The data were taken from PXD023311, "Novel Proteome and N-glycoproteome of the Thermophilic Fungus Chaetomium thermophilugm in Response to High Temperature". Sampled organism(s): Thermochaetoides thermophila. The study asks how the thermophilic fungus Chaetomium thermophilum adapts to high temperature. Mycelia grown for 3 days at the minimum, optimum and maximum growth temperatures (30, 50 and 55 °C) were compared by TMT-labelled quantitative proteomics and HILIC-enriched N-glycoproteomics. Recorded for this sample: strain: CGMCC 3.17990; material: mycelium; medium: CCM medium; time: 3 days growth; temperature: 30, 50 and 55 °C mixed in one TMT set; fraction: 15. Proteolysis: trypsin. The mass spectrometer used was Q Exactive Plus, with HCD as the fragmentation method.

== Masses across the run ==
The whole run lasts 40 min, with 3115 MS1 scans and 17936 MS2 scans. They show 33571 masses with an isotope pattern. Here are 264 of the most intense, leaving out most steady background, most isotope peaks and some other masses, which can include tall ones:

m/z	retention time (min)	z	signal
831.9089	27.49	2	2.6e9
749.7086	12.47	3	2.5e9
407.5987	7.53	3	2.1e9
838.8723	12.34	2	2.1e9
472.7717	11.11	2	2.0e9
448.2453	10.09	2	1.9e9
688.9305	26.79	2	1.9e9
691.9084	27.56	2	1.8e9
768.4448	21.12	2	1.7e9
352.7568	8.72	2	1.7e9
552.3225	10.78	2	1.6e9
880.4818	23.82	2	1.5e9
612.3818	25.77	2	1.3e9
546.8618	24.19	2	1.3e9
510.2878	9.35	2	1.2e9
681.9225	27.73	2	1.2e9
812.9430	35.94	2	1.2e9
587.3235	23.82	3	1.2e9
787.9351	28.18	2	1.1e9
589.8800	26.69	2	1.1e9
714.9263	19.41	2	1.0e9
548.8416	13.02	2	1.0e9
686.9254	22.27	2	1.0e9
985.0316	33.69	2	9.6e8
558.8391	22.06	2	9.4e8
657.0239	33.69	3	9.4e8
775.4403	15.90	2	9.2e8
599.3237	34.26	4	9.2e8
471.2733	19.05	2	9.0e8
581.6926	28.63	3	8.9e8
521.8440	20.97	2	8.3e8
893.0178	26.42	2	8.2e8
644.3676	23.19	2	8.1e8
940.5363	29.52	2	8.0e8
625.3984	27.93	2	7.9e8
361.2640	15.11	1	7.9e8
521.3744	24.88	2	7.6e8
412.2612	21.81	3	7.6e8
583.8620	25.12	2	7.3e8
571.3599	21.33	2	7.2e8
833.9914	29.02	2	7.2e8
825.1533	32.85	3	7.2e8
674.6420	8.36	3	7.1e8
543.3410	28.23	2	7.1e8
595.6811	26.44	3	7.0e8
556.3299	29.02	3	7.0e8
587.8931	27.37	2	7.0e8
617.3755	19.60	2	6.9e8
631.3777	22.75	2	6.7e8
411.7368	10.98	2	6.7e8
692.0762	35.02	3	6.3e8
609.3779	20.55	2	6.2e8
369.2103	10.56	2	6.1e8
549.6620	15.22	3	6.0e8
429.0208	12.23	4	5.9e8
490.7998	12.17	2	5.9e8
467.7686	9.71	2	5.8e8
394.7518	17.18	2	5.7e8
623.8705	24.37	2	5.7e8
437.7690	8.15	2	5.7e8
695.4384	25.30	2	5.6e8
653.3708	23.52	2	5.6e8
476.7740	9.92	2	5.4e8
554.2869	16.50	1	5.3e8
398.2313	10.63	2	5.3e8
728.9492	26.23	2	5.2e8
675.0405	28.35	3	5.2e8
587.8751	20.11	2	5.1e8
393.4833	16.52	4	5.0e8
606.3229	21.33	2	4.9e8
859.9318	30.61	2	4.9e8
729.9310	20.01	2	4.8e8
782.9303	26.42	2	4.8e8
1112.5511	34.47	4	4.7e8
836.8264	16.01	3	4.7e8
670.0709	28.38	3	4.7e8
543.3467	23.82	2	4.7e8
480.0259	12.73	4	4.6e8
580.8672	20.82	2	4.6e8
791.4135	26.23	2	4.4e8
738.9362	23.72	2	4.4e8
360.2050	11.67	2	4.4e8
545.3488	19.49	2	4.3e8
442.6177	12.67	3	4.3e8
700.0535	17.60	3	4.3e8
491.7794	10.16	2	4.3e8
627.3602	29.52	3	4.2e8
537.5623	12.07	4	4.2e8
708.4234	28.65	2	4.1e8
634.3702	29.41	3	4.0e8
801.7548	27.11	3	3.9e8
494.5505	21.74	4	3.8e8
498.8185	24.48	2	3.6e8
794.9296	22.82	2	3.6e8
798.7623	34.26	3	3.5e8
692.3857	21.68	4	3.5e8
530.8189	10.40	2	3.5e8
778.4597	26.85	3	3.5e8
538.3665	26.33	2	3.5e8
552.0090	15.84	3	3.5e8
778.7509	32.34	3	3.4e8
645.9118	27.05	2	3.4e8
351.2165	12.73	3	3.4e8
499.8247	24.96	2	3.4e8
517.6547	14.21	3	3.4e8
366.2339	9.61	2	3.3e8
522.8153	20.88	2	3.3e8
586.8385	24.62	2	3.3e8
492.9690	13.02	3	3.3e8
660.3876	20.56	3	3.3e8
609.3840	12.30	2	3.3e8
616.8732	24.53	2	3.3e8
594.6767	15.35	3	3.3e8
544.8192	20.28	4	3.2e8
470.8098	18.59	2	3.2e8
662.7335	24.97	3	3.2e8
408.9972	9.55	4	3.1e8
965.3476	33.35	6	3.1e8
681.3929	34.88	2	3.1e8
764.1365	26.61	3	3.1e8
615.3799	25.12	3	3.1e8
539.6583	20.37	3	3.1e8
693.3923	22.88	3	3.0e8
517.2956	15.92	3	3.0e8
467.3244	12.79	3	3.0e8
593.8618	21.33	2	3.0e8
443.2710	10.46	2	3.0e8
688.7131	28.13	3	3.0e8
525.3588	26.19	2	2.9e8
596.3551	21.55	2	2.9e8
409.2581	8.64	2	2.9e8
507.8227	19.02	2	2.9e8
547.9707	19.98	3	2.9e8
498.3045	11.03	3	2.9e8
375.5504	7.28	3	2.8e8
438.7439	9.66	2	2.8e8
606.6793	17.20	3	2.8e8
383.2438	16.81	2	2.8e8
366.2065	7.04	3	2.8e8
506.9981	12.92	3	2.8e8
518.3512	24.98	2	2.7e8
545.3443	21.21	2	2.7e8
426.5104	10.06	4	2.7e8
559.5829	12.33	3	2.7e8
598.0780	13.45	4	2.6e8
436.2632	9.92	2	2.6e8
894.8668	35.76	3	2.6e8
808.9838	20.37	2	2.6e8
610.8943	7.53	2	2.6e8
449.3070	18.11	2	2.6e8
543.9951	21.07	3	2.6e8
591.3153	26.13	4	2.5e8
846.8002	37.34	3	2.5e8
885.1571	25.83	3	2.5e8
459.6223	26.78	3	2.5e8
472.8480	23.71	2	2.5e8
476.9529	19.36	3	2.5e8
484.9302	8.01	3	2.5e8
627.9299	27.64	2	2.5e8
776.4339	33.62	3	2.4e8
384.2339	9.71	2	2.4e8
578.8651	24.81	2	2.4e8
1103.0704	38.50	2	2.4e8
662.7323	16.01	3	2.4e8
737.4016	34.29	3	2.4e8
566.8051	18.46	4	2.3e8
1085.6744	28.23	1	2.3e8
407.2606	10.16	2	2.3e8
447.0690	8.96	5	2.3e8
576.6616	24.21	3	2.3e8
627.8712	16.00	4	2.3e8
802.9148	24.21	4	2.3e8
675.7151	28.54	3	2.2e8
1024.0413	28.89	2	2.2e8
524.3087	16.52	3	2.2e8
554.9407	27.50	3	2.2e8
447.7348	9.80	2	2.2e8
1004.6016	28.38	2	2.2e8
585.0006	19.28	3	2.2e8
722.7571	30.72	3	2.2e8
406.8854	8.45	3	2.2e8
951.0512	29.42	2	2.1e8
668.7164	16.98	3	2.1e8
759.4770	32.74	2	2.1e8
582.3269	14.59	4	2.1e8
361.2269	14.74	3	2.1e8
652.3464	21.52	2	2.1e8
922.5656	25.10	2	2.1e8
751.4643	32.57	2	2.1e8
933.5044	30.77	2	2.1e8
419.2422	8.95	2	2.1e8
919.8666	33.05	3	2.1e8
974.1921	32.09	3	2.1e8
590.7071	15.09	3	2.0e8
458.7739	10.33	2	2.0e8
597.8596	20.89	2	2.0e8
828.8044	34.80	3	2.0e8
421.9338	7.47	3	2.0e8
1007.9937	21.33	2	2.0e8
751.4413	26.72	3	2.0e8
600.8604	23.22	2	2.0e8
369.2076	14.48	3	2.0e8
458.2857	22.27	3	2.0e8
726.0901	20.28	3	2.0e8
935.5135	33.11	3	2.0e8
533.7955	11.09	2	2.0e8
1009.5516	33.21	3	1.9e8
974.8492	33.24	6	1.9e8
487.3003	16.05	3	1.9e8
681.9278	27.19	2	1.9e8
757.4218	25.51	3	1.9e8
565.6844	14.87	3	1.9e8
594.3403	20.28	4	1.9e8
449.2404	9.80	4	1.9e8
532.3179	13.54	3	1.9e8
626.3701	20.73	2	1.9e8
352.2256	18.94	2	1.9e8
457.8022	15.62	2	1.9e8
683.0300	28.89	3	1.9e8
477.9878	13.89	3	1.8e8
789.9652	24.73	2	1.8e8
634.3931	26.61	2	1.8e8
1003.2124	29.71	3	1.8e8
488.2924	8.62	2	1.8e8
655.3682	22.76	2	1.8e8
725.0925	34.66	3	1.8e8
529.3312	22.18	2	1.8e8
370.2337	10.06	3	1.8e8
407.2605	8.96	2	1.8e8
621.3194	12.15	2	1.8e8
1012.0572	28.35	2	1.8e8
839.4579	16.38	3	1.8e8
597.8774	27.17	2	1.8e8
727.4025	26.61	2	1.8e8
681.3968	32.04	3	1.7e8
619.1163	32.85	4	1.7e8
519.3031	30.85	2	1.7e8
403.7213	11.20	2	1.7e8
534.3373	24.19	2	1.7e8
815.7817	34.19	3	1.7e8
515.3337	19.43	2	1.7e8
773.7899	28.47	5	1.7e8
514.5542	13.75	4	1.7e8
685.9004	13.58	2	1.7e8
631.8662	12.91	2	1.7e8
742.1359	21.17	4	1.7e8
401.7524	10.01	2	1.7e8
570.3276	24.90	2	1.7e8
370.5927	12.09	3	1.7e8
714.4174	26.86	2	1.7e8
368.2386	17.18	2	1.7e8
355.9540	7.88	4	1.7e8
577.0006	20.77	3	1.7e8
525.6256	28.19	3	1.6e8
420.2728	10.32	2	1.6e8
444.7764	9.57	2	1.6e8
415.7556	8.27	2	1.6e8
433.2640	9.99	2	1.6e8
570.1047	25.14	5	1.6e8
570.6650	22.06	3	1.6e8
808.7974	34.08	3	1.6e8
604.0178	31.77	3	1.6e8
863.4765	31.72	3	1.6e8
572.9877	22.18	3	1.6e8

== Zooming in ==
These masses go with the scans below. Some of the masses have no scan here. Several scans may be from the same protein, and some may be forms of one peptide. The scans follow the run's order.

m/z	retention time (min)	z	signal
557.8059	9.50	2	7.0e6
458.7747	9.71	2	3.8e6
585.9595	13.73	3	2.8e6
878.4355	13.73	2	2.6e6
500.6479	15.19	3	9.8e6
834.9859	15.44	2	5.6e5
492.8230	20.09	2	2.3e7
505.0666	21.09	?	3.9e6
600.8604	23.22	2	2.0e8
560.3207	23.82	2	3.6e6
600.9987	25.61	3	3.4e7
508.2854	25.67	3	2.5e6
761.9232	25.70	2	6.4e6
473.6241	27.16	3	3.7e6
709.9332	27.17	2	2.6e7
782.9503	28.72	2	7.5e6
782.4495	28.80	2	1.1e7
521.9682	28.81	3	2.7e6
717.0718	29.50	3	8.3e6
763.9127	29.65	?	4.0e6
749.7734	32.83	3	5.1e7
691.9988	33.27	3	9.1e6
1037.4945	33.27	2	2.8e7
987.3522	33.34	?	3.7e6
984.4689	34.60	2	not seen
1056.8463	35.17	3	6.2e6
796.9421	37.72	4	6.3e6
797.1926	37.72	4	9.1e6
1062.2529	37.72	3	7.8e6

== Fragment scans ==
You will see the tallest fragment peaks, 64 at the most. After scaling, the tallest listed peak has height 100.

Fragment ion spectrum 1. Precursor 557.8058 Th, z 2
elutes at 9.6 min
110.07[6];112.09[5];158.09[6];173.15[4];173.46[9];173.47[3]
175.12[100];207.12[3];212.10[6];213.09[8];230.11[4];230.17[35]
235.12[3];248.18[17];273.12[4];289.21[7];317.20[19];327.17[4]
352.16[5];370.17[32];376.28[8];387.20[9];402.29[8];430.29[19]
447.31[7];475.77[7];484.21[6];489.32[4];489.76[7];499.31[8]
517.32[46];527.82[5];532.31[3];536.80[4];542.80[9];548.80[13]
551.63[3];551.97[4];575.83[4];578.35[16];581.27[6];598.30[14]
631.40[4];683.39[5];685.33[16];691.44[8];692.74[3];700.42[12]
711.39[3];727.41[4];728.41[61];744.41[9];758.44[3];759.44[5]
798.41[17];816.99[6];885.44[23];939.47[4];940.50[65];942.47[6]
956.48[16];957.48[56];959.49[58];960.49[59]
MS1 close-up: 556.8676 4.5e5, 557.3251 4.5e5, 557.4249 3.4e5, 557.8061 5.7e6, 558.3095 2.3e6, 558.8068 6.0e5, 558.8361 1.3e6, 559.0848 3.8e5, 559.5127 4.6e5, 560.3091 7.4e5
Leading candidate: [+229.1629]-SISPNPDR (confident)
Peak assignments: 175.12 y1 | 940.50 b7 | 728.41 b5 | 517.32 b3 | 230.17 cleaved tag | 370.17 y3-NH3 | 430.29 b2 | 317.20 b1 | 798.41 y7 | 685.33 y6 | 598.30 y5 | 548.80 prec-H2O^2+ | 700.42 a5 | 387.20 y3 | 402.29 a2 | 213.09 PD internal | 499.31 b3-H2O | 289.21 a1 | 158.09 y1-NH3 | 484.21 y4-NH3 | 581.27 y5-NH3 | 212.10 PN internal | 112.09 immonium R-NH3 | 489.32 a3 | 273.12 y2-NH3 | 711.39 b5-NH3

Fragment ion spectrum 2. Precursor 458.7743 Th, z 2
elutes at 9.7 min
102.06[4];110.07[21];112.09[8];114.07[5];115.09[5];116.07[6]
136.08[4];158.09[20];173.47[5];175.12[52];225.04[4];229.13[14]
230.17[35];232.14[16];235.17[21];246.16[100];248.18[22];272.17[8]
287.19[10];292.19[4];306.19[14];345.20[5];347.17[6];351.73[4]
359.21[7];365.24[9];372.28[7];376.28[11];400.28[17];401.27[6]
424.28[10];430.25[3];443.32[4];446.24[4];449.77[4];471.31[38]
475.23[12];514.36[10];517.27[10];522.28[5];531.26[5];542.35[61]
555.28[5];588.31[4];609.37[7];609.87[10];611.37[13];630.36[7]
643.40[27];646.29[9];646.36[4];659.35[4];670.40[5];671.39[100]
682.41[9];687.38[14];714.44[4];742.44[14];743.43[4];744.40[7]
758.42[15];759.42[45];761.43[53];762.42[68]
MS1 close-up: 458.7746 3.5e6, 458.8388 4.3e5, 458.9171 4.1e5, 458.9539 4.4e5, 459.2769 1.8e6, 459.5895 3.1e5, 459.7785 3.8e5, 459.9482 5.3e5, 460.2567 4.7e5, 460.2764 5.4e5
Leading candidate: [+229.1629]-GLAAEAR (confident)
Peak assignments: 671.39 b5 | 246.16 y2 | 542.35 b4 | 175.12 y1 | 471.31 b3 | 230.17 cleaved tag | 643.40 a5 | 158.09 y1-NH3 | 400.28 b2 | 742.44 b6 | 229.13 y2-NH3 | 514.36 a4 | 517.27 y5 | 287.19 b1 | 112.09 immonium R-NH3 | 372.28 a2 | 630.36 y6 | 714.44 a6 | 443.32 a3 | 102.06 immonium E | 449.77 prec-H2O^2+ | 446.24 y4

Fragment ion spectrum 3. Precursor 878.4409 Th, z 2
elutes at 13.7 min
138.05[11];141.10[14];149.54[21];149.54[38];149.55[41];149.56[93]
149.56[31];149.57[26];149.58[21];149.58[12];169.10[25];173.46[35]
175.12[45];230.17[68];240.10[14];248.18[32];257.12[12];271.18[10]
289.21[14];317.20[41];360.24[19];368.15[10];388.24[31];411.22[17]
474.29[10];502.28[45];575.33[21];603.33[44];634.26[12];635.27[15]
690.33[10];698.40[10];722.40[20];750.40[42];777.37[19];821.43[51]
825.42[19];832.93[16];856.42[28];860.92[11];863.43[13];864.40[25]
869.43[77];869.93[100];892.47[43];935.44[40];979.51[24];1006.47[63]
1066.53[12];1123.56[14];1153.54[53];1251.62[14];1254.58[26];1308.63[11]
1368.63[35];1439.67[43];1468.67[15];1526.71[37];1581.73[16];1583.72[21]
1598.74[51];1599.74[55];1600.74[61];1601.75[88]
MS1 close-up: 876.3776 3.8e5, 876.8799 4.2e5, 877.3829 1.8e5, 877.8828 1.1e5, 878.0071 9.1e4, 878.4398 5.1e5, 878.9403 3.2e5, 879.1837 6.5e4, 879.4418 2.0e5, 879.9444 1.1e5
Leading candidate: [+229.1629]-SANTFAASSGQGC[+57.0215]IR (probable)
Peak assignments: 869.93 prec-NH3^2+ | 869.43 prec-H2O^2+ | 230.17 cleaved tag | 1006.47 y10 | 1153.54 y11 | 821.43 b6 | 502.28 b3 | 175.12 y1 | 603.33 b4 | 1439.67 y14 | 892.47 b7 | 750.40 b5 | 317.20 b1 | 935.44 y9 | 1368.63 y13 | 388.24 b2 | 1254.58 y12 | 864.40 y8 | 979.51 b8 | 575.33 a4 | 722.40 a5 | 360.24 a2 | 777.37 y7 | 1468.67 b13 | 289.21 a1 | 1123.56 b10 | 1251.62 b11 | 1066.53 b9 | 1308.63 b12 | 271.18 y2-NH3 | 474.29 a3 | 690.33 y6

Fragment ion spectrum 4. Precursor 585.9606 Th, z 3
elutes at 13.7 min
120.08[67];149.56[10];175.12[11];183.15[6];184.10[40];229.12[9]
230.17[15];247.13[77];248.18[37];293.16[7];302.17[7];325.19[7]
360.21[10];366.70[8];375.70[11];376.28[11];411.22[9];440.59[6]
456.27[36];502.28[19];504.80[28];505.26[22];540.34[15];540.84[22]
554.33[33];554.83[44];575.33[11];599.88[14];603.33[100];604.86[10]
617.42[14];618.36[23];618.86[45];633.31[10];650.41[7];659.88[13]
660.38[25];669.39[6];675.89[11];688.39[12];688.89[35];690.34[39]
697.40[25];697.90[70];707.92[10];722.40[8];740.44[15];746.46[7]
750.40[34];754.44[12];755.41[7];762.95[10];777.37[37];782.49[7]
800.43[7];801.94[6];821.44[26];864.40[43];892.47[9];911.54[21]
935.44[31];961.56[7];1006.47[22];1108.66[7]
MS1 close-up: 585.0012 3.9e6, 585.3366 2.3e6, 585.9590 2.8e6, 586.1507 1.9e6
Same neutral mass as scan 3, at another charge and at about the same time. Recurring here: that scan's b6, b7, y1, y6, y7, y8, y9 and y10.
Leading candidate: [+229.1629]-SANTFAASSGQGC[+57.0215]IR (confident)
Peak assignments: 603.33 b4 | 120.08 immonium F | 864.40 y8 | 690.34 y6 | 777.37 y7 | 750.40 b5 | 935.44 y9 | 821.44 b6 | 505.26 y4 | 1006.47 y10 | 502.28 b3 | 230.17 cleaved tag | 575.33 a4 | 175.12 y1 | 633.31 y5 | 892.47 b7 | 722.40 a5

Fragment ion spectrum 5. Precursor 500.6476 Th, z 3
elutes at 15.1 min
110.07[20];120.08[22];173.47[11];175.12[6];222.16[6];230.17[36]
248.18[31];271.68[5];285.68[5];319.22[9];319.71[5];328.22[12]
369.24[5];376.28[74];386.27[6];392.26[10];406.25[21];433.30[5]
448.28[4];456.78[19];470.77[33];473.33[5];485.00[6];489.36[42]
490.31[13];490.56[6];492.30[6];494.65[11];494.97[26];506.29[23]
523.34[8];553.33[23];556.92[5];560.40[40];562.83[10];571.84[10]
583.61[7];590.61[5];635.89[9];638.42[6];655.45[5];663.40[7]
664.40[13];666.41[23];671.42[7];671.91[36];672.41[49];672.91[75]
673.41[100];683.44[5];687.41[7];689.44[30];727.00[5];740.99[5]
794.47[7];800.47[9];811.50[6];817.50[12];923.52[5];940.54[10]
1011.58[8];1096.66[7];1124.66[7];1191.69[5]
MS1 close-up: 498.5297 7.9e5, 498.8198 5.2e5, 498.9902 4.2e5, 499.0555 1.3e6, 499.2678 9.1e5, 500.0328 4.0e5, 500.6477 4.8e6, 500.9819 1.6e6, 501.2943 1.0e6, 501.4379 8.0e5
Leading candidate: [+229.1629]-RPSIQEALK[+229.1629] (confident)
Peak assignments: 376.28 y1 | 672.41 y4-NH3 | 489.36 y2 | 560.40 y3 | 230.17 cleaved tag | 470.77 b6^2+ | 689.44 y4 | 494.97 prec-NH3^3+ | 506.29 b7^2+ | 666.41 b4-NH3 | 553.33 b3-NH3 | 406.25 b5^2+ | 817.50 y5 | 494.65 prec-H2O^3+ | 562.83 b8^2+ | 940.54 b6 | 800.47 y5-NH3 | 1011.58 b7 | 794.47 b5-NH3 | 1124.66 b8 | 1096.66 y8-H2O | 811.50 b5 | 386.27 b1 | 285.68 b3^2+ | 923.52 b6-NH3 | 655.45 a4 | 683.44 b4

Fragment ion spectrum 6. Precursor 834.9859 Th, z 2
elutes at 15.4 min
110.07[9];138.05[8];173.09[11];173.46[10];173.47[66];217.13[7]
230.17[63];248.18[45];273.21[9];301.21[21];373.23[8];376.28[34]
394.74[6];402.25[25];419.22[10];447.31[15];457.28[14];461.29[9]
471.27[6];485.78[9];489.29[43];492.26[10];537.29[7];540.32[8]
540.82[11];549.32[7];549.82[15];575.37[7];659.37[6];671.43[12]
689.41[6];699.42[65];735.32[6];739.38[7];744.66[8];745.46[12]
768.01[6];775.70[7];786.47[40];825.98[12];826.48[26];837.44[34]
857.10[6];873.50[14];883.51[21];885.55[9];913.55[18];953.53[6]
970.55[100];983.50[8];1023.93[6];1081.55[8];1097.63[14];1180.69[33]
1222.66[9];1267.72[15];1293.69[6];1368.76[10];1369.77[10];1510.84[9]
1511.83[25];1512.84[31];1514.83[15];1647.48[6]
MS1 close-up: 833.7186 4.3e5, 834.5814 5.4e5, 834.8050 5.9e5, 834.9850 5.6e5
Leading candidate: [+229.1629]-ATSPLPSPNQAK[+229.1629] (confident)
Peak assignments: 970.55 y7 | 699.42 b5 | 230.17 cleaved tag | 489.29 b3 | 786.47 y5 | 376.28 y1 | 1180.69 y9 | 826.48 prec-NH3^2+ | 402.25 b2 | 301.21 b1 | 883.51 b7 | 1267.72 y10 | 447.31 y2 | 873.50 y6 | 671.43 a5 | 825.98 prec-H2O^2+ | 1369.77 y11 isotope | 1368.76 y11 | 461.29 a3 | 273.21 a1 | 485.78 y7^2+ | 1222.66 b10 | 575.37 y3 | 471.27 b3-H2O | 1293.69 b11 | 689.41 y4 | 953.53 y7-NH3

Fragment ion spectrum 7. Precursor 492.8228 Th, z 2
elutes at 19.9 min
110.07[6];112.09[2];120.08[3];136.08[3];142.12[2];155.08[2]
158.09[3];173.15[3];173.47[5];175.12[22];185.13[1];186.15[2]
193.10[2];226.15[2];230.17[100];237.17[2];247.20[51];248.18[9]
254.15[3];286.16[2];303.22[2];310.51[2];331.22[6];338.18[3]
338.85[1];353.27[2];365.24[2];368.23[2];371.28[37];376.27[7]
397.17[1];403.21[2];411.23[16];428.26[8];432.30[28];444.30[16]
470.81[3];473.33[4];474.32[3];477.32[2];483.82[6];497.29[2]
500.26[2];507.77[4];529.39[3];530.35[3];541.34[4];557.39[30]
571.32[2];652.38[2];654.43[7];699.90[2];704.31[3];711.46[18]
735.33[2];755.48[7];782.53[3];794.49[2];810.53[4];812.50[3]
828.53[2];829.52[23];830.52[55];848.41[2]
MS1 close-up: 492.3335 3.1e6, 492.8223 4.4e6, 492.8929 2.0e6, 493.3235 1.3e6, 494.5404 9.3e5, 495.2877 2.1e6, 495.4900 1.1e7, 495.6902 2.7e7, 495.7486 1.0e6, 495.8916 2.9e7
Leading candidate: [+229.1629]-TLIPGVR (confident)
Peak assignments: 230.17 cleaved tag | 557.39 b3 | 175.12 y1 | 711.46 b5 | 444.30 b2 | 411.23 y4-NH3 | 428.26 y4 | 483.82 prec-H2O^2+ | 331.22 b1 | 810.53 b6 | 541.34 y5 | 158.09 y1-NH3 | 529.39 a3 | 782.53 a6 | 254.15 PGV internal | 303.22 a1 | 112.09 immonium R-NH3

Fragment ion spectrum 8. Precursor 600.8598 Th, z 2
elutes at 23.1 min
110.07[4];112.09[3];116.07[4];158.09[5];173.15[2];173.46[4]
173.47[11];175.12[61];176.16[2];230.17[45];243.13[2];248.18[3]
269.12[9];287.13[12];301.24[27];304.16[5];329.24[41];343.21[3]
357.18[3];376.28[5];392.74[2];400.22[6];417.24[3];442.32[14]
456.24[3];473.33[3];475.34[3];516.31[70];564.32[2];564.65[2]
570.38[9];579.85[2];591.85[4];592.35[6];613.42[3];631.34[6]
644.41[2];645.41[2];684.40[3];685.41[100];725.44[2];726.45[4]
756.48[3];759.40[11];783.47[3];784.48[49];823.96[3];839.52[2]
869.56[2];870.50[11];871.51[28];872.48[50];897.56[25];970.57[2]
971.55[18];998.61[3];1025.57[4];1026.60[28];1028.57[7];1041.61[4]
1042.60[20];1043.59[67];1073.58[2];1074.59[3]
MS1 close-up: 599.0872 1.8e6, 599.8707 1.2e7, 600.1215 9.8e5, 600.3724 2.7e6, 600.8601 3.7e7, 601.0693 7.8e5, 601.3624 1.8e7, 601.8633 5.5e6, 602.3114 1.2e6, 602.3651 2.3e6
Leading candidate: [+229.1629]-VLQDVIER (confident)
Peak assignments: 685.41 b4 | 516.31 y4 | 175.12 y1 | 872.48 y7 | 784.48 b5 | 230.17 cleaved tag | 329.24 b1 | 1026.60 b7 | 301.24 a1 | 897.56 b6 | 442.32 b2 | 287.13 y2-NH3 | 759.40 y6 | 570.38 b3 | 631.34 y5 | 400.22 y3-NH3 | 592.35 prec-NH3^2+ | 158.09 y1-NH3 | 304.16 y2 | 591.85 prec-H2O^2+ | 112.09 immonium R-NH3 | 357.18 LQD internal | 417.24 y3 | 998.61 a7 | 756.48 a5 | 456.24 LQDV internal | 243.13 IE internal | 869.56 a6

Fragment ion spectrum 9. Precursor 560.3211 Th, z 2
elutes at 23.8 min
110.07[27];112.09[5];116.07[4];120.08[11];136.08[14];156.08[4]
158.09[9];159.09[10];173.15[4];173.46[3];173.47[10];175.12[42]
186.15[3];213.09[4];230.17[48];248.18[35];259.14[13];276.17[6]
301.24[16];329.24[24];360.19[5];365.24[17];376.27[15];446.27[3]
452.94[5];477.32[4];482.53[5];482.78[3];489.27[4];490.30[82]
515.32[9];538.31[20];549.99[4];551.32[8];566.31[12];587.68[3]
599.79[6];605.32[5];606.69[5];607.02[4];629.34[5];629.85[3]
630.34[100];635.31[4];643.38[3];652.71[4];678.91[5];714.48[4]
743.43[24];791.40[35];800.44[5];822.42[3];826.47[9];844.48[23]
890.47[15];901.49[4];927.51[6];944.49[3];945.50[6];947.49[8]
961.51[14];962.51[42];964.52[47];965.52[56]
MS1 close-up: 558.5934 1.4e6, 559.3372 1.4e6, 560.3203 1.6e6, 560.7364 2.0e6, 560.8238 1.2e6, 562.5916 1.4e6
Leading candidate: [+229.1629]-VWDLTTR (confident)
Peak assignments: 630.34 b3 | 490.30 y4 | 230.17 cleaved tag | 175.12 y1 | 791.40 y6 | 743.43 b4 | 329.24 b1 | 844.48 b5 | 301.24 a1 | 259.14 y2-NH3 | 159.09 immonium W | 158.09 y1-NH3 | 515.32 b2 | 826.47 b5-H2O | 551.32 prec-H2O^2+ | 276.17 y2 | 927.51 b6-H2O | 605.32 y5 | 360.19 y3-NH3 | 112.09 immonium R-NH3

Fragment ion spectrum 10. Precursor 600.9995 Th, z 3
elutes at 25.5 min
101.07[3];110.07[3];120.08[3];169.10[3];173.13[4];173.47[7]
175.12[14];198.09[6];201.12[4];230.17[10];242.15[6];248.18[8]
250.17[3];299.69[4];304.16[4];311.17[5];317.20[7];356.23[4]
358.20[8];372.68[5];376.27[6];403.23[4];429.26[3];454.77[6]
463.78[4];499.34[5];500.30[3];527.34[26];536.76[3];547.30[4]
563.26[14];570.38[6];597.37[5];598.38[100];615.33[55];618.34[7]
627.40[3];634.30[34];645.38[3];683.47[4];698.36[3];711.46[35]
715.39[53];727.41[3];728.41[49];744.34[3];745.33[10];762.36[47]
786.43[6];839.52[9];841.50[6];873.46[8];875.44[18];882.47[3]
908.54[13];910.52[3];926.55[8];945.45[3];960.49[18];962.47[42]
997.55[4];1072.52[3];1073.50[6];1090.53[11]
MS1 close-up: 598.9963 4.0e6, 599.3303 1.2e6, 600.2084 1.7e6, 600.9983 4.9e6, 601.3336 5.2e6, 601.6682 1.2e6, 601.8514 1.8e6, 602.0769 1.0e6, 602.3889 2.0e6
Leading candidate: [+229.1629]-QAADILSSAPAMQIR (confident)
Peak assignments: 615.33 b4 | 715.39 y6 | 728.41 b5 | 960.49 y9 | 175.12 y1 | 230.17 cleaved tag | 358.20 y6^2+ | 873.46 y8 | 618.34 y5 | 786.43 y7 | 841.50 b6 | 547.30 y4 | 997.55 b8-H2O | 910.52 b7-H2O | 698.36 y6-NH3 | 101.07 immonium Q | 500.30 b3 | 429.26 b2
Likely co-fragmented peptide: [+229.1629]-SPIALQSLQAC[+57.0215]VER, charge 3, m/z 601.00; its peaks: 304.16 y2 | 403.23 y3 | 527.34 b3 | 563.26 y4 | 598.38 b4 | 634.30 y5 | 711.46 b5 | 762.36 y6 | 839.52 b6 | 875.44 y7 | 926.55 b7 | 962.47 y8 | 1090.53 y9

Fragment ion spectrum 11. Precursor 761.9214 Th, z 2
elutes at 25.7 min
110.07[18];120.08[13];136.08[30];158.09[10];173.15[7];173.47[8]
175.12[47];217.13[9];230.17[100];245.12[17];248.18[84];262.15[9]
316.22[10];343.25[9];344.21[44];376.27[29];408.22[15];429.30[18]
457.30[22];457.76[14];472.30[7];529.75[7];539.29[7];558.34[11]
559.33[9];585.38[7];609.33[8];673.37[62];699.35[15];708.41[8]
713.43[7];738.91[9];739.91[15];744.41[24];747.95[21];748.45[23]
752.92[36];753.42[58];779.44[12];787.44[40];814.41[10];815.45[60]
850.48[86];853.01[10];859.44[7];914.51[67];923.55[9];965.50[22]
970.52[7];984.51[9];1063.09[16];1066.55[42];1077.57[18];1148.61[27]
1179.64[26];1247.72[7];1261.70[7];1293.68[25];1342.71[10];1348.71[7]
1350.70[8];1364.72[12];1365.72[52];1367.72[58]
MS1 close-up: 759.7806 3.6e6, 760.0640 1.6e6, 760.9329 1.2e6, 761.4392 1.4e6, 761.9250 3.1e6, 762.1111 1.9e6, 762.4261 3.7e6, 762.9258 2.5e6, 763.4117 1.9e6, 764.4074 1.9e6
Leading candidate: [+229.1629]-NLTDAAVYAISR (confident)
Peak assignments: 230.17 cleaved tag | 850.48 y8 | 914.51 b7 | 673.37 b4 | 815.45 b6 | 753.42 prec-NH3^2+ | 175.12 y1 | 344.21 b1 | 1066.55 y10 | 752.92 prec-H2O^2+ | 136.08 immonium Y | 1148.61 b9 | 1179.64 y11 | 744.41 b5 | 457.30 b2 | 965.50 y9 | 1077.57 b8 | 429.30 a2 | 245.12 y2-NH3 | 779.44 y7 | 558.34 b3 | 158.09 y1-NH3 | 316.22 a1 | 262.15 y2 | 609.33 y5 | 708.41 y6 | 1261.70 b10

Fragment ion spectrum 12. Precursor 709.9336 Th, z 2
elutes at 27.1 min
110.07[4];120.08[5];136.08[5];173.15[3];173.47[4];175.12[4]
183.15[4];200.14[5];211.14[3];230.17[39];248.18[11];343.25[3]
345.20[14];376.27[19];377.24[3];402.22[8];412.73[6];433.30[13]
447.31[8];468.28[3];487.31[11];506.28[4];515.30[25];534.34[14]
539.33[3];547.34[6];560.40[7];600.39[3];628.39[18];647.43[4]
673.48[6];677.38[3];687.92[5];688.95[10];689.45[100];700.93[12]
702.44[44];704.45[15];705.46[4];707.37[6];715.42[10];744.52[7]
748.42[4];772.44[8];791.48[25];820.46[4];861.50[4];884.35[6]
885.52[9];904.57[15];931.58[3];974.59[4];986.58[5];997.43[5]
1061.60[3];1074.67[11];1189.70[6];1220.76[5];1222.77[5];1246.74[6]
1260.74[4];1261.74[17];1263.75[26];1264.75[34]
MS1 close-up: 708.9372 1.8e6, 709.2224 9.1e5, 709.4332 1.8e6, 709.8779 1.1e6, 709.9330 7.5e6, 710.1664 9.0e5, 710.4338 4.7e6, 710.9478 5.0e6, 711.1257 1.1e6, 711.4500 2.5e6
Leading candidate: [+229.1629]-DGLLSGLTGK[+229.1629] (confident)
Peak assignments: 230.17 cleaved tag | 791.48 y6 | 515.30 b3 | 376.27 y1 | 628.39 b4 | 704.45 y5 | 904.57 y7 | 534.34 y3 | 345.20 b1 | 433.30 y2 | 700.93 prec-H2O^2+ | 487.31 a3 | 1074.67 y9 | 715.42 b5 | 885.52 b7 | 402.22 b2 | 772.44 b6 | 986.58 b8 | 647.43 y4 | 600.39 a4

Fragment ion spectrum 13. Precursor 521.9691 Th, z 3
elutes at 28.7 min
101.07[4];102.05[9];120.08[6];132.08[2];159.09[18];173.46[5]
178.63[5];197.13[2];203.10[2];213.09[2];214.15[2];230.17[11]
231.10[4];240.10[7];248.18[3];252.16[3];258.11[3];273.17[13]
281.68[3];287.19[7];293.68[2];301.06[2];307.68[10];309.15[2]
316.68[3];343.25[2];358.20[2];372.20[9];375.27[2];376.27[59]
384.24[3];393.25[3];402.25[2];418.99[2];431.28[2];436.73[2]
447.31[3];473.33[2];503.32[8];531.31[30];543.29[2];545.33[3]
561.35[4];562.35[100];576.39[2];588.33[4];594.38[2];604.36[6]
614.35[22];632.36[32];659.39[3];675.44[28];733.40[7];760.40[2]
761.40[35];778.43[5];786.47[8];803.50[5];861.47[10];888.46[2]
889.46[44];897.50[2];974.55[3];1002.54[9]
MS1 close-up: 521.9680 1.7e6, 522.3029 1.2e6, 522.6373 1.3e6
Leading candidate: [+229.1629]-GPFTEQLWK[+229.1629] (confident)
Peak assignments: 562.35 y2 | 376.27 y1 | 889.46 b6 | 761.40 b5 | 632.36 b4 | 531.31 b3 | 675.44 y3 | 614.35 b4-H2O | 159.09 immonium W | 273.17 y2-NH3^2+ | 230.17 cleaved tag | 861.47 a6 | 102.05 immonium E | 1002.54 b7 | 786.47 y4-NH3 | 503.32 a3 | 240.10 EQ-H2O internal | 733.40 a5 | 287.19 b1 | 604.36 a4 | 120.08 immonium F | 803.50 y4 | 231.10 TE internal | 101.07 immonium Q | 258.11 EQ internal | 545.33 y2-NH3 | 974.55 a7 | 281.68 y2^2+ | 384.24 b2 | 213.09 TE-H2O internal | 402.25 y4^2+ | 203.10 TE-CO internal

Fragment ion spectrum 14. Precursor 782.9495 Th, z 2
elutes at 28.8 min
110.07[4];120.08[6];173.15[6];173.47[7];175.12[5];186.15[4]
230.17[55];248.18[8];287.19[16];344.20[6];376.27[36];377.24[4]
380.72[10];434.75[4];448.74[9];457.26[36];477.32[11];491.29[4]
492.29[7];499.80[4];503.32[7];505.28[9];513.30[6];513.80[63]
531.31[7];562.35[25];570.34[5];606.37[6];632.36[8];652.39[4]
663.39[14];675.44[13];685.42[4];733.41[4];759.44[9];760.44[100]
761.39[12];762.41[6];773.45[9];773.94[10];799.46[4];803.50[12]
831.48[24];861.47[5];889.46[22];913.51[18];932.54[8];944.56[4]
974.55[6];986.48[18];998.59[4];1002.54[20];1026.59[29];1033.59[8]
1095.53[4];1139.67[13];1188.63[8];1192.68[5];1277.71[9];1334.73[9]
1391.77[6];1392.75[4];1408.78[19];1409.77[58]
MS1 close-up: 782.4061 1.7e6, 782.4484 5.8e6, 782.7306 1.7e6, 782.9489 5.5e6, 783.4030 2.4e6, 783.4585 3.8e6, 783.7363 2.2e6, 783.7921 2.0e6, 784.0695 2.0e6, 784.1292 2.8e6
Leading candidate: [+229.1629]-GPFTEQLWK[+229.1629] isolated at M+1 (confident)
Peak assignments: 230.17 cleaved tag | 376.27 y1 | 562.35 y2 | 889.46 b6 | 1002.54 b7 | 287.19 b1 | 675.44 y3 | 803.50 y4 | 773.94 prec-NH3^2+ | 1277.71 y8 | 773.45 prec-H2O^2+ | 1033.59 y6 | 932.54 y5 | 1188.63 b8 | 632.36 b4 | 531.31 b3 | 503.32 a3 | 974.55 a7 | 120.08 immonium F | 513.30 b3-H2O | 861.47 a6

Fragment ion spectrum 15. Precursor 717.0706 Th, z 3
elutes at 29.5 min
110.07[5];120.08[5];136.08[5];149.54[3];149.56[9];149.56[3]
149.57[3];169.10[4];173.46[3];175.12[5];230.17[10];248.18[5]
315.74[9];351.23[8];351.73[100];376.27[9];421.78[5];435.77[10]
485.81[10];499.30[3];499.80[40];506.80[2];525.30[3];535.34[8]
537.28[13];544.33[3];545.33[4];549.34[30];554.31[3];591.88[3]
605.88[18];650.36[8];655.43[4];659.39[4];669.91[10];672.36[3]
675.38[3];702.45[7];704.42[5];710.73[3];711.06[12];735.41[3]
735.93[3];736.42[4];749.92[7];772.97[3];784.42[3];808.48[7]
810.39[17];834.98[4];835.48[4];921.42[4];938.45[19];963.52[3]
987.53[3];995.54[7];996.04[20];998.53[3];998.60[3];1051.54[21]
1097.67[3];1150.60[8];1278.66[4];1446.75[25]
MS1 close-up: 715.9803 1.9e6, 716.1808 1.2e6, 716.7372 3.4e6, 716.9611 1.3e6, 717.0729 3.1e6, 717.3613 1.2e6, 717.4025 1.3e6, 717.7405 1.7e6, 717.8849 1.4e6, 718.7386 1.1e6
Leading candidate: [+229.1629]-K[+229.1629]DPAQVLQC[+57.0215]IGAFSR isolated at M+1 (confident)
Peak assignments: 351.73 b2^2+ | 499.80 b5^2+ | 549.34 b6^2+ | 1446.75 y13 | 1051.54 y9 | 938.45 y8 | 605.88 b7^2+ | 810.39 y7 | 537.28 y5 | 711.06 prec-NH3^3+ | 230.17 cleaved tag | 435.77 b4^2+ | 669.91 b8^2+ | 1150.60 y10 | 650.36 y6 | 749.92 b9^2+ | 702.45 b2 | 175.12 y1 | 120.08 immonium F | 835.48 b11^2+ isotope | 921.42 y8-NH3 | 169.10 PA internal | 1278.66 y11 | 834.98 b11^2+ | 1097.67 b6 | 710.73 prec-H2O^3+ | 998.60 b5

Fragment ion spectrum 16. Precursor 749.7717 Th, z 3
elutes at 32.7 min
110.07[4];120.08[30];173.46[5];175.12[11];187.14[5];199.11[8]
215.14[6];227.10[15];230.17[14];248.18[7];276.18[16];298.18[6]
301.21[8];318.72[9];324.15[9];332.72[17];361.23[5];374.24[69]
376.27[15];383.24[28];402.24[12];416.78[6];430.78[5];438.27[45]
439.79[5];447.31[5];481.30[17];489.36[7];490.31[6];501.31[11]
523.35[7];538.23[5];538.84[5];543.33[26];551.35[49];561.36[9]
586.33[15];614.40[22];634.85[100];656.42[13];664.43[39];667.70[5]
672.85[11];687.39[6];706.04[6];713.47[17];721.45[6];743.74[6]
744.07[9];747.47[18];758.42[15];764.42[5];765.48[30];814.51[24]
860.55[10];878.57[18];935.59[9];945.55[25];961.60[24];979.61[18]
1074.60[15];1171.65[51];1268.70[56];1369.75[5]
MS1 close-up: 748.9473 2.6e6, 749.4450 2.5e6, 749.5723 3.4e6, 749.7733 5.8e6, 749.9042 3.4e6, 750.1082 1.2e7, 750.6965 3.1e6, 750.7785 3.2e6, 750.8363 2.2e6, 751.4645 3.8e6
Leading candidate: [+229.1629]-AHLLTLTPPEMTVLVGGLR (confident)
Peak assignments: 634.85 y12^2+ | 374.24 b5-H2O^2+ | 1268.70 y12 | 1171.65 y11 | 551.35 b3 | 438.27 b2 | 664.43 b4 | 765.48 b5 | 383.24 b5^2+ | 945.55 y9 | 814.51 y8 | 961.60 b7-H2O | 614.40 y6 | 878.57 b6 | 747.47 b5-H2O | 979.61 b7 | 481.30 b7-H2O^2+ | 713.47 y7 | 332.72 b4^2+ | 276.18 b3^2+ | 586.33 y11^2+ | 1074.60 y10 | 227.10 PE internal | 230.17 cleaved tag | 402.24 y4 | 501.31 y5 | 175.12 y1 | 860.55 b6-H2O | 324.15 PPE internal | 199.11 TP internal | 301.21 b1 | 523.35 a3 | 490.31 b7^2+ | 215.14 LT internal | 430.78 b6-H2O^2+ | 187.14 LT-CO internal | 1369.75 y13 | 439.79 b6^2+ | 538.84 b8^2+ | 110.07 immonium H

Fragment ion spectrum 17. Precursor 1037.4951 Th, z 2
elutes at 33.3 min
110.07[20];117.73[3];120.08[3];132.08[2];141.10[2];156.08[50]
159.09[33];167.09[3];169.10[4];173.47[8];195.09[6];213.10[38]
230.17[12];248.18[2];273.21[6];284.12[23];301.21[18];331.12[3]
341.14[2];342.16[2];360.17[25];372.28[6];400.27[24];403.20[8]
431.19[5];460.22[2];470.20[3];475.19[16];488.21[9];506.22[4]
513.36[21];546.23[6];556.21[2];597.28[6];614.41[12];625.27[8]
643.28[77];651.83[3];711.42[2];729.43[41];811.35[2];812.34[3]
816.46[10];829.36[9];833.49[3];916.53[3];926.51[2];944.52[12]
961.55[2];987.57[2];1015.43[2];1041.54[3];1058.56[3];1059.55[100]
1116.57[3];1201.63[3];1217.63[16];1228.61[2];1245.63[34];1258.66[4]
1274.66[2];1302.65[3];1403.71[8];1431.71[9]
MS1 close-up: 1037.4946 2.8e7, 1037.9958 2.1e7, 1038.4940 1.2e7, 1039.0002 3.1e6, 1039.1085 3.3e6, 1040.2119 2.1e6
Leading candidate: [+229.1629]-AVLTDSQDWWPADFGH (confident)
Peak assignments: 1059.55 b8 | 643.28 y6 | 156.08 y1 | 729.43 b5 | 213.10 y2 | 1245.63 b9 | 159.09 immonium W | 360.17 y3 | 400.27 b2 | 284.12 PAD internal | 513.36 b3 | 110.07 immonium H | 301.21 b1 | 475.19 y4 | 1217.63 a9 | 614.41 b4 | 944.52 b7 | 230.17 cleaved tag | 816.46 b6 | 829.36 y7 | 1431.71 b10 | 488.21 PADFG internal | 1403.71 a10 | 625.27 y6-H2O | 546.23 y5 | 372.28 a2 | 195.09 y2-H2O | 273.21 a1 | 431.19 PADF internal | 169.10 PA internal | 916.53 a7 | 1041.54 b8-H2O | 470.20 WPAD internal | 331.12 DSQ internal | 120.08 immonium F | 926.51 b7-H2O | 141.10 PA-CO internal | 342.16 y3-H2O | 1228.61 b9-NH3 | 811.35 y7-H2O | 711.42 b5-H2O

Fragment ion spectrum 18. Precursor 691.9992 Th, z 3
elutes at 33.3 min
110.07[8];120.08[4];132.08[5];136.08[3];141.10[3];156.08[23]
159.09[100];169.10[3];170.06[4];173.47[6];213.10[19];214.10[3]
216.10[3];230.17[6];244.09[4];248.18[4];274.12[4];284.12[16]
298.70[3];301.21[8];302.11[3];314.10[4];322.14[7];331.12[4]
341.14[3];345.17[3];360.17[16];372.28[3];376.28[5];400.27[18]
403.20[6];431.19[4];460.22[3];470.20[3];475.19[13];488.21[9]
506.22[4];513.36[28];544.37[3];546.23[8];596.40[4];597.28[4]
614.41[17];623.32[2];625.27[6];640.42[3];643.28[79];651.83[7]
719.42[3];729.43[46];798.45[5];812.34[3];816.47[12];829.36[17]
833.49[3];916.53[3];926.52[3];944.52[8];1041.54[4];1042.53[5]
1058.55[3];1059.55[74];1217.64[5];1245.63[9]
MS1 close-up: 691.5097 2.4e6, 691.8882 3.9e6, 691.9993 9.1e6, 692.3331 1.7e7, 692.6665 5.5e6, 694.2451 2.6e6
The same neutral mass as scan 17, in a different charge state and at about the same time. Recurring here: scan 17's b9, y1, y2, y3, y4, y5, y6 and y7.
Leading candidate: [+229.1629]-AVLTDSQDWWPADFGH (confident)
Peak assignments: 159.09 immonium W | 643.28 y6 | 1059.55 b8 | 729.43 b5 | 513.36 b3 | 156.08 y1 | 213.10 y2 | 400.27 b2 | 614.41 b4 | 829.36 y7 | 284.12 PAD internal | 360.17 y3 | 475.19 y4 | 816.47 b6 | 1245.63 b9 | 488.21 PADFG internal | 546.23 y5 | 944.52 b7 | 301.21 b1 | 110.07 immonium H | 322.14 y6^2+ | 625.27 y6-H2O | 230.17 cleaved tag | 1217.64 a9 | 1042.53 b8-NH3 | 798.45 b6-H2O | 331.12 DSQ internal | 120.08 immonium F | 431.19 PADF internal | 274.12 DW-CO internal | 244.09 QD internal | 1041.54 b8-H2O | 596.40 b4-H2O | 916.53 a7 | 216.10 SQ internal | 169.10 PA internal | 372.28 a2 | 302.11 DW internal | 141.10 PA-CO internal | 470.20 WPAD internal | 926.52 b7-H2O

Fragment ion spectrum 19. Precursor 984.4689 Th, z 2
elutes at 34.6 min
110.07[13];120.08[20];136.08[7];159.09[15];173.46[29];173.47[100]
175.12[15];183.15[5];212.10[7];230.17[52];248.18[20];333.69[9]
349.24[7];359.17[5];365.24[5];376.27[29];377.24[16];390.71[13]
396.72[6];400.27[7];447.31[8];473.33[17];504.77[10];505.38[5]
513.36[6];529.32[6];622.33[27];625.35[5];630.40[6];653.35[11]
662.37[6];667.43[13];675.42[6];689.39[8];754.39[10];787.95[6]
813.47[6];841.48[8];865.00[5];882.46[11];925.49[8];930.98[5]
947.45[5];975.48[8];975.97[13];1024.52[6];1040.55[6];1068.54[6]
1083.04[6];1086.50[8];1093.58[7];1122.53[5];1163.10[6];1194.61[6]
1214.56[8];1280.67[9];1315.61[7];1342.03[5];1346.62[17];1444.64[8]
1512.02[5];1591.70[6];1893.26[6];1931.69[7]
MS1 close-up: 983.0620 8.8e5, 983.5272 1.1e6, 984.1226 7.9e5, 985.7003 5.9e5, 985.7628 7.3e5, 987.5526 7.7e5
Leading candidate: [+229.1629]-FFETQWYDFVSNR (probable)
Peak assignments: 230.17 cleaved tag | 622.33 y5 | 120.08 immonium F | 1346.62 b8 | 377.24 b1 | 175.12 y1 | 159.09 immonium W | 975.97 prec-NH3^2+ | 882.46 b5 | 653.35 b3 | 754.39 b4 | 975.48 prec-H2O^2+ | 1086.50 y8 | 1444.64 y11 | 1214.56 y9 | 136.08 immonium Y | 349.24 a1 | 1315.61 y10 | 1068.54 b6 | 1591.70 y12 | 359.17 y3-NH3 | 625.35 a3

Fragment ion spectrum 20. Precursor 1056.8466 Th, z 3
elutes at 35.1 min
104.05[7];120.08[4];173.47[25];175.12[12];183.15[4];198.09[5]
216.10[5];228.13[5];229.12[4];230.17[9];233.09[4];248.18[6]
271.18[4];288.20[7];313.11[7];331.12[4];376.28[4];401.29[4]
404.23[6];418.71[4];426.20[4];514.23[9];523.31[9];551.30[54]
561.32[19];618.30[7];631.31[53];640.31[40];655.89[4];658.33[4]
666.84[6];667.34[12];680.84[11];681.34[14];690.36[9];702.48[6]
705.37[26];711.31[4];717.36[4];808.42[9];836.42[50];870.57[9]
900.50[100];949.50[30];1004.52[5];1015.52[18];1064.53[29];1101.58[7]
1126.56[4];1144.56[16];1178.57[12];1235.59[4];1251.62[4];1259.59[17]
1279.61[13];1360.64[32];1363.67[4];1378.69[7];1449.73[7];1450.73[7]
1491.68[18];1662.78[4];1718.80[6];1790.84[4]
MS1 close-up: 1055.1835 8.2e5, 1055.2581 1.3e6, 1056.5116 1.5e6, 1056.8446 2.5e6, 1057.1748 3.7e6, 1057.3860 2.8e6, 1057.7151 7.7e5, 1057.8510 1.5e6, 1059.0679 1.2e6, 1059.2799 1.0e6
Leading candidate: [+229.1629]-SSFPGMLDNTVAGGLMTDEDPLEC[+57.0215]IIR isolated at M+1 (confident)
Peak assignments: 900.50 y7 | 551.30 b3 | 836.42 b6 | 1360.64 y11 | 949.50 b7 | 1064.53 b8 | 705.37 b5 | 561.32 y4 | 1491.68 y12 | 1015.52 y8 | 1259.59 y10 | 1144.56 y9 | 1279.61 b10 | 175.12 y1 | 1178.57 b9 | 808.42 a6 | 690.36 y5 | 230.17 cleaved tag | 514.23 PGMLD internal | 523.31 a3 | 1378.69 b11 | 313.11 DNT-H2O internal | 104.05 immonium M | 1450.73 b12 isotope | 288.20 y2 | 1449.73 b12 | 404.23 b2 | 1718.80 y15 | 216.10 NT internal | 228.13 VAG internal | 198.09 NT-H2O internal | 271.18 y2-NH3 | 1126.56 y9-H2O | 331.12 DNT internal | 233.09 MT internal | 120.08 immonium F | 1251.62 a10 | 229.12 LD internal | 401.29 y3

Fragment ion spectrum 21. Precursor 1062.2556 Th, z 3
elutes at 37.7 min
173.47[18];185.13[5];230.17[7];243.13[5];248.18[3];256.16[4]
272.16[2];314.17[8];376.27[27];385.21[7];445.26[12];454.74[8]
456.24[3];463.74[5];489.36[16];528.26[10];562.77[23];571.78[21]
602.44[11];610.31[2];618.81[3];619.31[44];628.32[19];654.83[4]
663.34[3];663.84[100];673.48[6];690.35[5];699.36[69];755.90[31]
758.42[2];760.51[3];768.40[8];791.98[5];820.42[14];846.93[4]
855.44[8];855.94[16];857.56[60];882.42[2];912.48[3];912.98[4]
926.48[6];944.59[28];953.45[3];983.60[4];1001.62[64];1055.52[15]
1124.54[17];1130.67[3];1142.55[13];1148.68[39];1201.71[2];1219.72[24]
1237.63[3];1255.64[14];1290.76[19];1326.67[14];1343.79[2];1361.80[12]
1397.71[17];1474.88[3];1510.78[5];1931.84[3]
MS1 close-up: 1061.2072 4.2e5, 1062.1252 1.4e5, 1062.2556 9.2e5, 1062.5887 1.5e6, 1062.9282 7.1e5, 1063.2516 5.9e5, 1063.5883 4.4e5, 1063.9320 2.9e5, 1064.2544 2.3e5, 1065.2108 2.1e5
Leading candidate: [+229.1629]-TNPPESAESLAAIEAIAAAFGSPSALLK[+229.1629] (confident)
Peak assignments: 1001.62 y8 | 857.56 y6 | 1148.68 y9 | 944.59 y7 | 376.27 y1 | 1219.72 y10 | 1290.76 y11 | 1397.71 b12 | 1124.54 b9-H2O | 489.36 y2 | 1055.52 b8 | 1326.67 b11 | 1255.64 b10 | 1142.55 b9 | 1361.80 y12 | 445.26 b2 | 602.44 y3 | 768.40 b5 | 314.17 AIE internal | 855.44 b6 | 385.21 AAIE internal | 230.17 cleaved tag | 926.48 b7 | 673.48 y4 | 185.13 LA internal | 243.13 IE internal | 1510.78 b13 | 256.16 LAA internal | 983.60 y8-H2O | 760.51 y5 | 1237.63 b10-H2O | 1474.88 y13 | 1130.67 y9-H2O | 272.16 SLA internal | 1343.79 y12-H2O | 1201.71 y10-H2O

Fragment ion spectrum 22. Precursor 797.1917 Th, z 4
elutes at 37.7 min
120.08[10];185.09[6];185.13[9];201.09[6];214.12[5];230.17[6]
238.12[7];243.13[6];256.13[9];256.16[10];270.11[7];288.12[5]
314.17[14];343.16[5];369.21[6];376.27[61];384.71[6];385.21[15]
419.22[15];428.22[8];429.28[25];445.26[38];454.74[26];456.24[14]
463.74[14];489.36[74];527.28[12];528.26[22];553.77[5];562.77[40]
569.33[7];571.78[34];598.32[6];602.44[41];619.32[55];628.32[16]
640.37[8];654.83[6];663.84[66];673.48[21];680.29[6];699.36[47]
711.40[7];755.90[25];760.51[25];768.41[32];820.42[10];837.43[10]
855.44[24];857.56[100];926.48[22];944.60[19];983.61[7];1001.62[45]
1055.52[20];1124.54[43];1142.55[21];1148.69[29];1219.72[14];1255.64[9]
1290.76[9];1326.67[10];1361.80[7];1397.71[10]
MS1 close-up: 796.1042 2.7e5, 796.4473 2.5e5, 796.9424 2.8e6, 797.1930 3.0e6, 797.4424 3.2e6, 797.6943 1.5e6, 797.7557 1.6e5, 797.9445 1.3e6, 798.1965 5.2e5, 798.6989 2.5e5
Leading candidate: [+229.1629]-TNPPESAESLAAIEAIAAAFGSPSALLK[+229.1629] isolated at M+1 (confident)
Peak assignments: 857.56 y6 | 489.36 y2 | 376.27 y1 | 1001.62 y8 | 1124.54 b9-H2O | 602.44 y3 | 445.26 b2 | 768.41 b5 | 1148.69 y9 | 429.28 y6^2+ | 760.51 y5 | 855.44 b6 | 926.48 b7 | 1142.55 b9 | 673.48 y4 | 1055.52 b8 | 944.60 y7 | 385.21 AAIE internal | 314.17 AIE internal | 1219.72 y10 | 1397.71 b12 | 837.43 b6-H2O | 1326.67 b11 | 120.08 immonium F | 256.16 LAA internal | 1290.76 y11 | 1255.64 b10 | 185.13 LA internal | 256.13 PSA internal | 238.12 PSA-H2O internal | 1361.80 y12 | 270.11 ESA-H2O internal | 983.61 y8-H2O | 369.21 PSAL internal | 185.09 SP internal | 230.17 cleaved tag | 243.13 IE internal | 201.09 AE internal | 343.16 SPSA internal | 288.12 ESA internal | 214.12 AAA internal

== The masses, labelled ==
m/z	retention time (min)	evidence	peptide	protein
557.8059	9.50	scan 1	[+229.1629]-SISPNPDR	Altered inheritance of mitochondria protein 21 (G0SAM1)
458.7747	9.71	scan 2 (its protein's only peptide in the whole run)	[+229.1629]-GLAAEAR	Hpc2-related domain-containing protein (G0S2I1) (rests on one peptide)
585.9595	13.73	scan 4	[+229.1629]-SANTFAASSGQGC[+57.0215]IR	DDB1- and CUL4-associated factor 13 (G0RY94)
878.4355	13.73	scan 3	[+229.1629]-SANTFAASSGQGC[+57.0215]IR	DDB1- and CUL4-associated factor 13 (G0RY94)
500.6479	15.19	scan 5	[+229.1629]-RPSIQEALK[+229.1629]	Altered inheritance of mitochondria protein 21 (G0SAM1)
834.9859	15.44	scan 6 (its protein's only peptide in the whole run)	[+229.1629]-ATSPLPSPNQAK[+229.1629]	Calponin-homology (CH) domain-containing protein (G0S4T4) (rests on one peptide)
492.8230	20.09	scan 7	[+229.1629]-TLIPGVR	Tyrosinase copper-binding domain-containing protein (G0S9S6)
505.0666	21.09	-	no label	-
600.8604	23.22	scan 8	[+229.1629]-VLQDVIER	Prohibitin-like protein (G0RYG3)
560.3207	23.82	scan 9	[+229.1629]-VWDLTTR	DDB1- and CUL4-associated factor 13 (G0RY94)
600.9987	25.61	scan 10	[+229.1629]-QAADILSSAPAMQIR	Prohibitin-like protein (G0RYG3)
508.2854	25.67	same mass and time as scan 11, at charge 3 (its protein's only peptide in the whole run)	[+229.1629]-NLTDAAVYAISR	Uncharacterized protein (G0SH65) (rests on one peptide)
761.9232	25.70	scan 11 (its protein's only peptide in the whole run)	[+229.1629]-NLTDAAVYAISR	Uncharacterized protein (G0SH65) (rests on one peptide)
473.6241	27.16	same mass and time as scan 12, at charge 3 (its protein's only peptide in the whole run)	[+229.1629]-DGLLSGLTGK[+229.1629]	Ubiquitin carboxyl-terminal hydrolase (G0S0X7) (rests on one peptide)
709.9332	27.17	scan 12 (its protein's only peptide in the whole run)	[+229.1629]-DGLLSGLTGK[+229.1629]	Ubiquitin carboxyl-terminal hydrolase (G0S0X7) (rests on one peptide)
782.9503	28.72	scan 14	[+229.1629]-GPFTEQLWK[+229.1629] isolated at M+1	Tyrosinase copper-binding domain-containing protein (G0S9S6)
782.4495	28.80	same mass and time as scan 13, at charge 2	[+229.1629]-GPFTEQLWK[+229.1629]	Tyrosinase copper-binding domain-containing protein (G0S9S6)
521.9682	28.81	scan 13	[+229.1629]-GPFTEQLWK[+229.1629]	Tyrosinase copper-binding domain-containing protein (G0S9S6)
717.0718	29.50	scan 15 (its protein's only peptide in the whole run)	[+229.1629]-K[+229.1629]DPAQVLQC[+57.0215]IGAFSR isolated at M+1	Calponin-homology (CH) domain-containing protein (G0S4T4) (rests on one peptide)
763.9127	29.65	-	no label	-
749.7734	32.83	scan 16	[+229.1629]-AHLLTLTPPEMTVLVGGLR	katG
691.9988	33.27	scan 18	[+229.1629]-AVLTDSQDWWPADFGH	katG
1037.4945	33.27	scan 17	[+229.1629]-AVLTDSQDWWPADFGH	katG
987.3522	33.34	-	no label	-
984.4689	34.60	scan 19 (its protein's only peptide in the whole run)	[+229.1629]-FFETQWYDFVSNR	Zn(2)-C6 fungal-type domain-containing protein (G0S4M6) (rests on one peptide)
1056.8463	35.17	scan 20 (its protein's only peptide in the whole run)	[+229.1629]-SSFPGMLDNTVAGGLMTDEDPLEC[+57.0215]IIR isolated at M+1	Nudix hydrolase domain-containing protein (G0S626) (rests on one peptide)
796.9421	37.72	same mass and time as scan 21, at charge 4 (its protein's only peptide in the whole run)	[+229.1629]-TNPPESAESLAAIEAIAAAFGSPSALLK[+229.1629]	LIA1 (rests on one peptide)
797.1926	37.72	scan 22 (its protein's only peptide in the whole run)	[+229.1629]-TNPPESAESLAAIEAIAAAFGSPSALLK[+229.1629] isolated at M+1	LIA1 (rests on one peptide)
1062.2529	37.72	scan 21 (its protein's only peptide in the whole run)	[+229.1629]-TNPPESAESLAAIEAIAAAFGSPSALLK[+229.1629]	LIA1 (rests on one peptide)

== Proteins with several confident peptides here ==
- Scans 1 and 5: 2 peptides of Altered inheritance of mitochondria protein 21 (CTHT_0042770, G0SAM1, Chaetomium thermophilum). These scans cover residues 38-45 and 443-451 of its 936 residues.
- Scans 3, 4 and 9: 2 peptides of DDB1- and CUL4-associated factor 13 (CTHT_0005890, G0RY94, Chaetomium thermophilum). These scans cover residues 93-99 and 164-178 of its 446 residues.
- Scans 6 and 15: 2 peptides of Calponin-homology (CH) domain-containing protein (CTHT_0023450, G0S4T4, Chaetomium thermophilum). These scans cover residues 111-125 and 546-557 of its 700 residues.
- Scans 7, 13 and 14: 2 peptides of Tyrosinase copper-binding domain-containing protein (CTHT_0047000, G0S9S6, Chaetomium thermophilum). These scans cover residues 106-112 and 223-231 of its 392 residues.
- Scans 8 and 10: 2 peptides of Prohibitin-like protein (CTHT_0006590, G0RYG3, Chaetomium thermophilum). These scans cover residues 189-196 and 266-280 of its 361 residues.
- Scans 16, 17 and 18: 2 peptides of Catalase-peroxidase (katG, G0SFS6, Chaetomium thermophilum). These scans cover residues 65-80 and 596-614 of its 723 residues.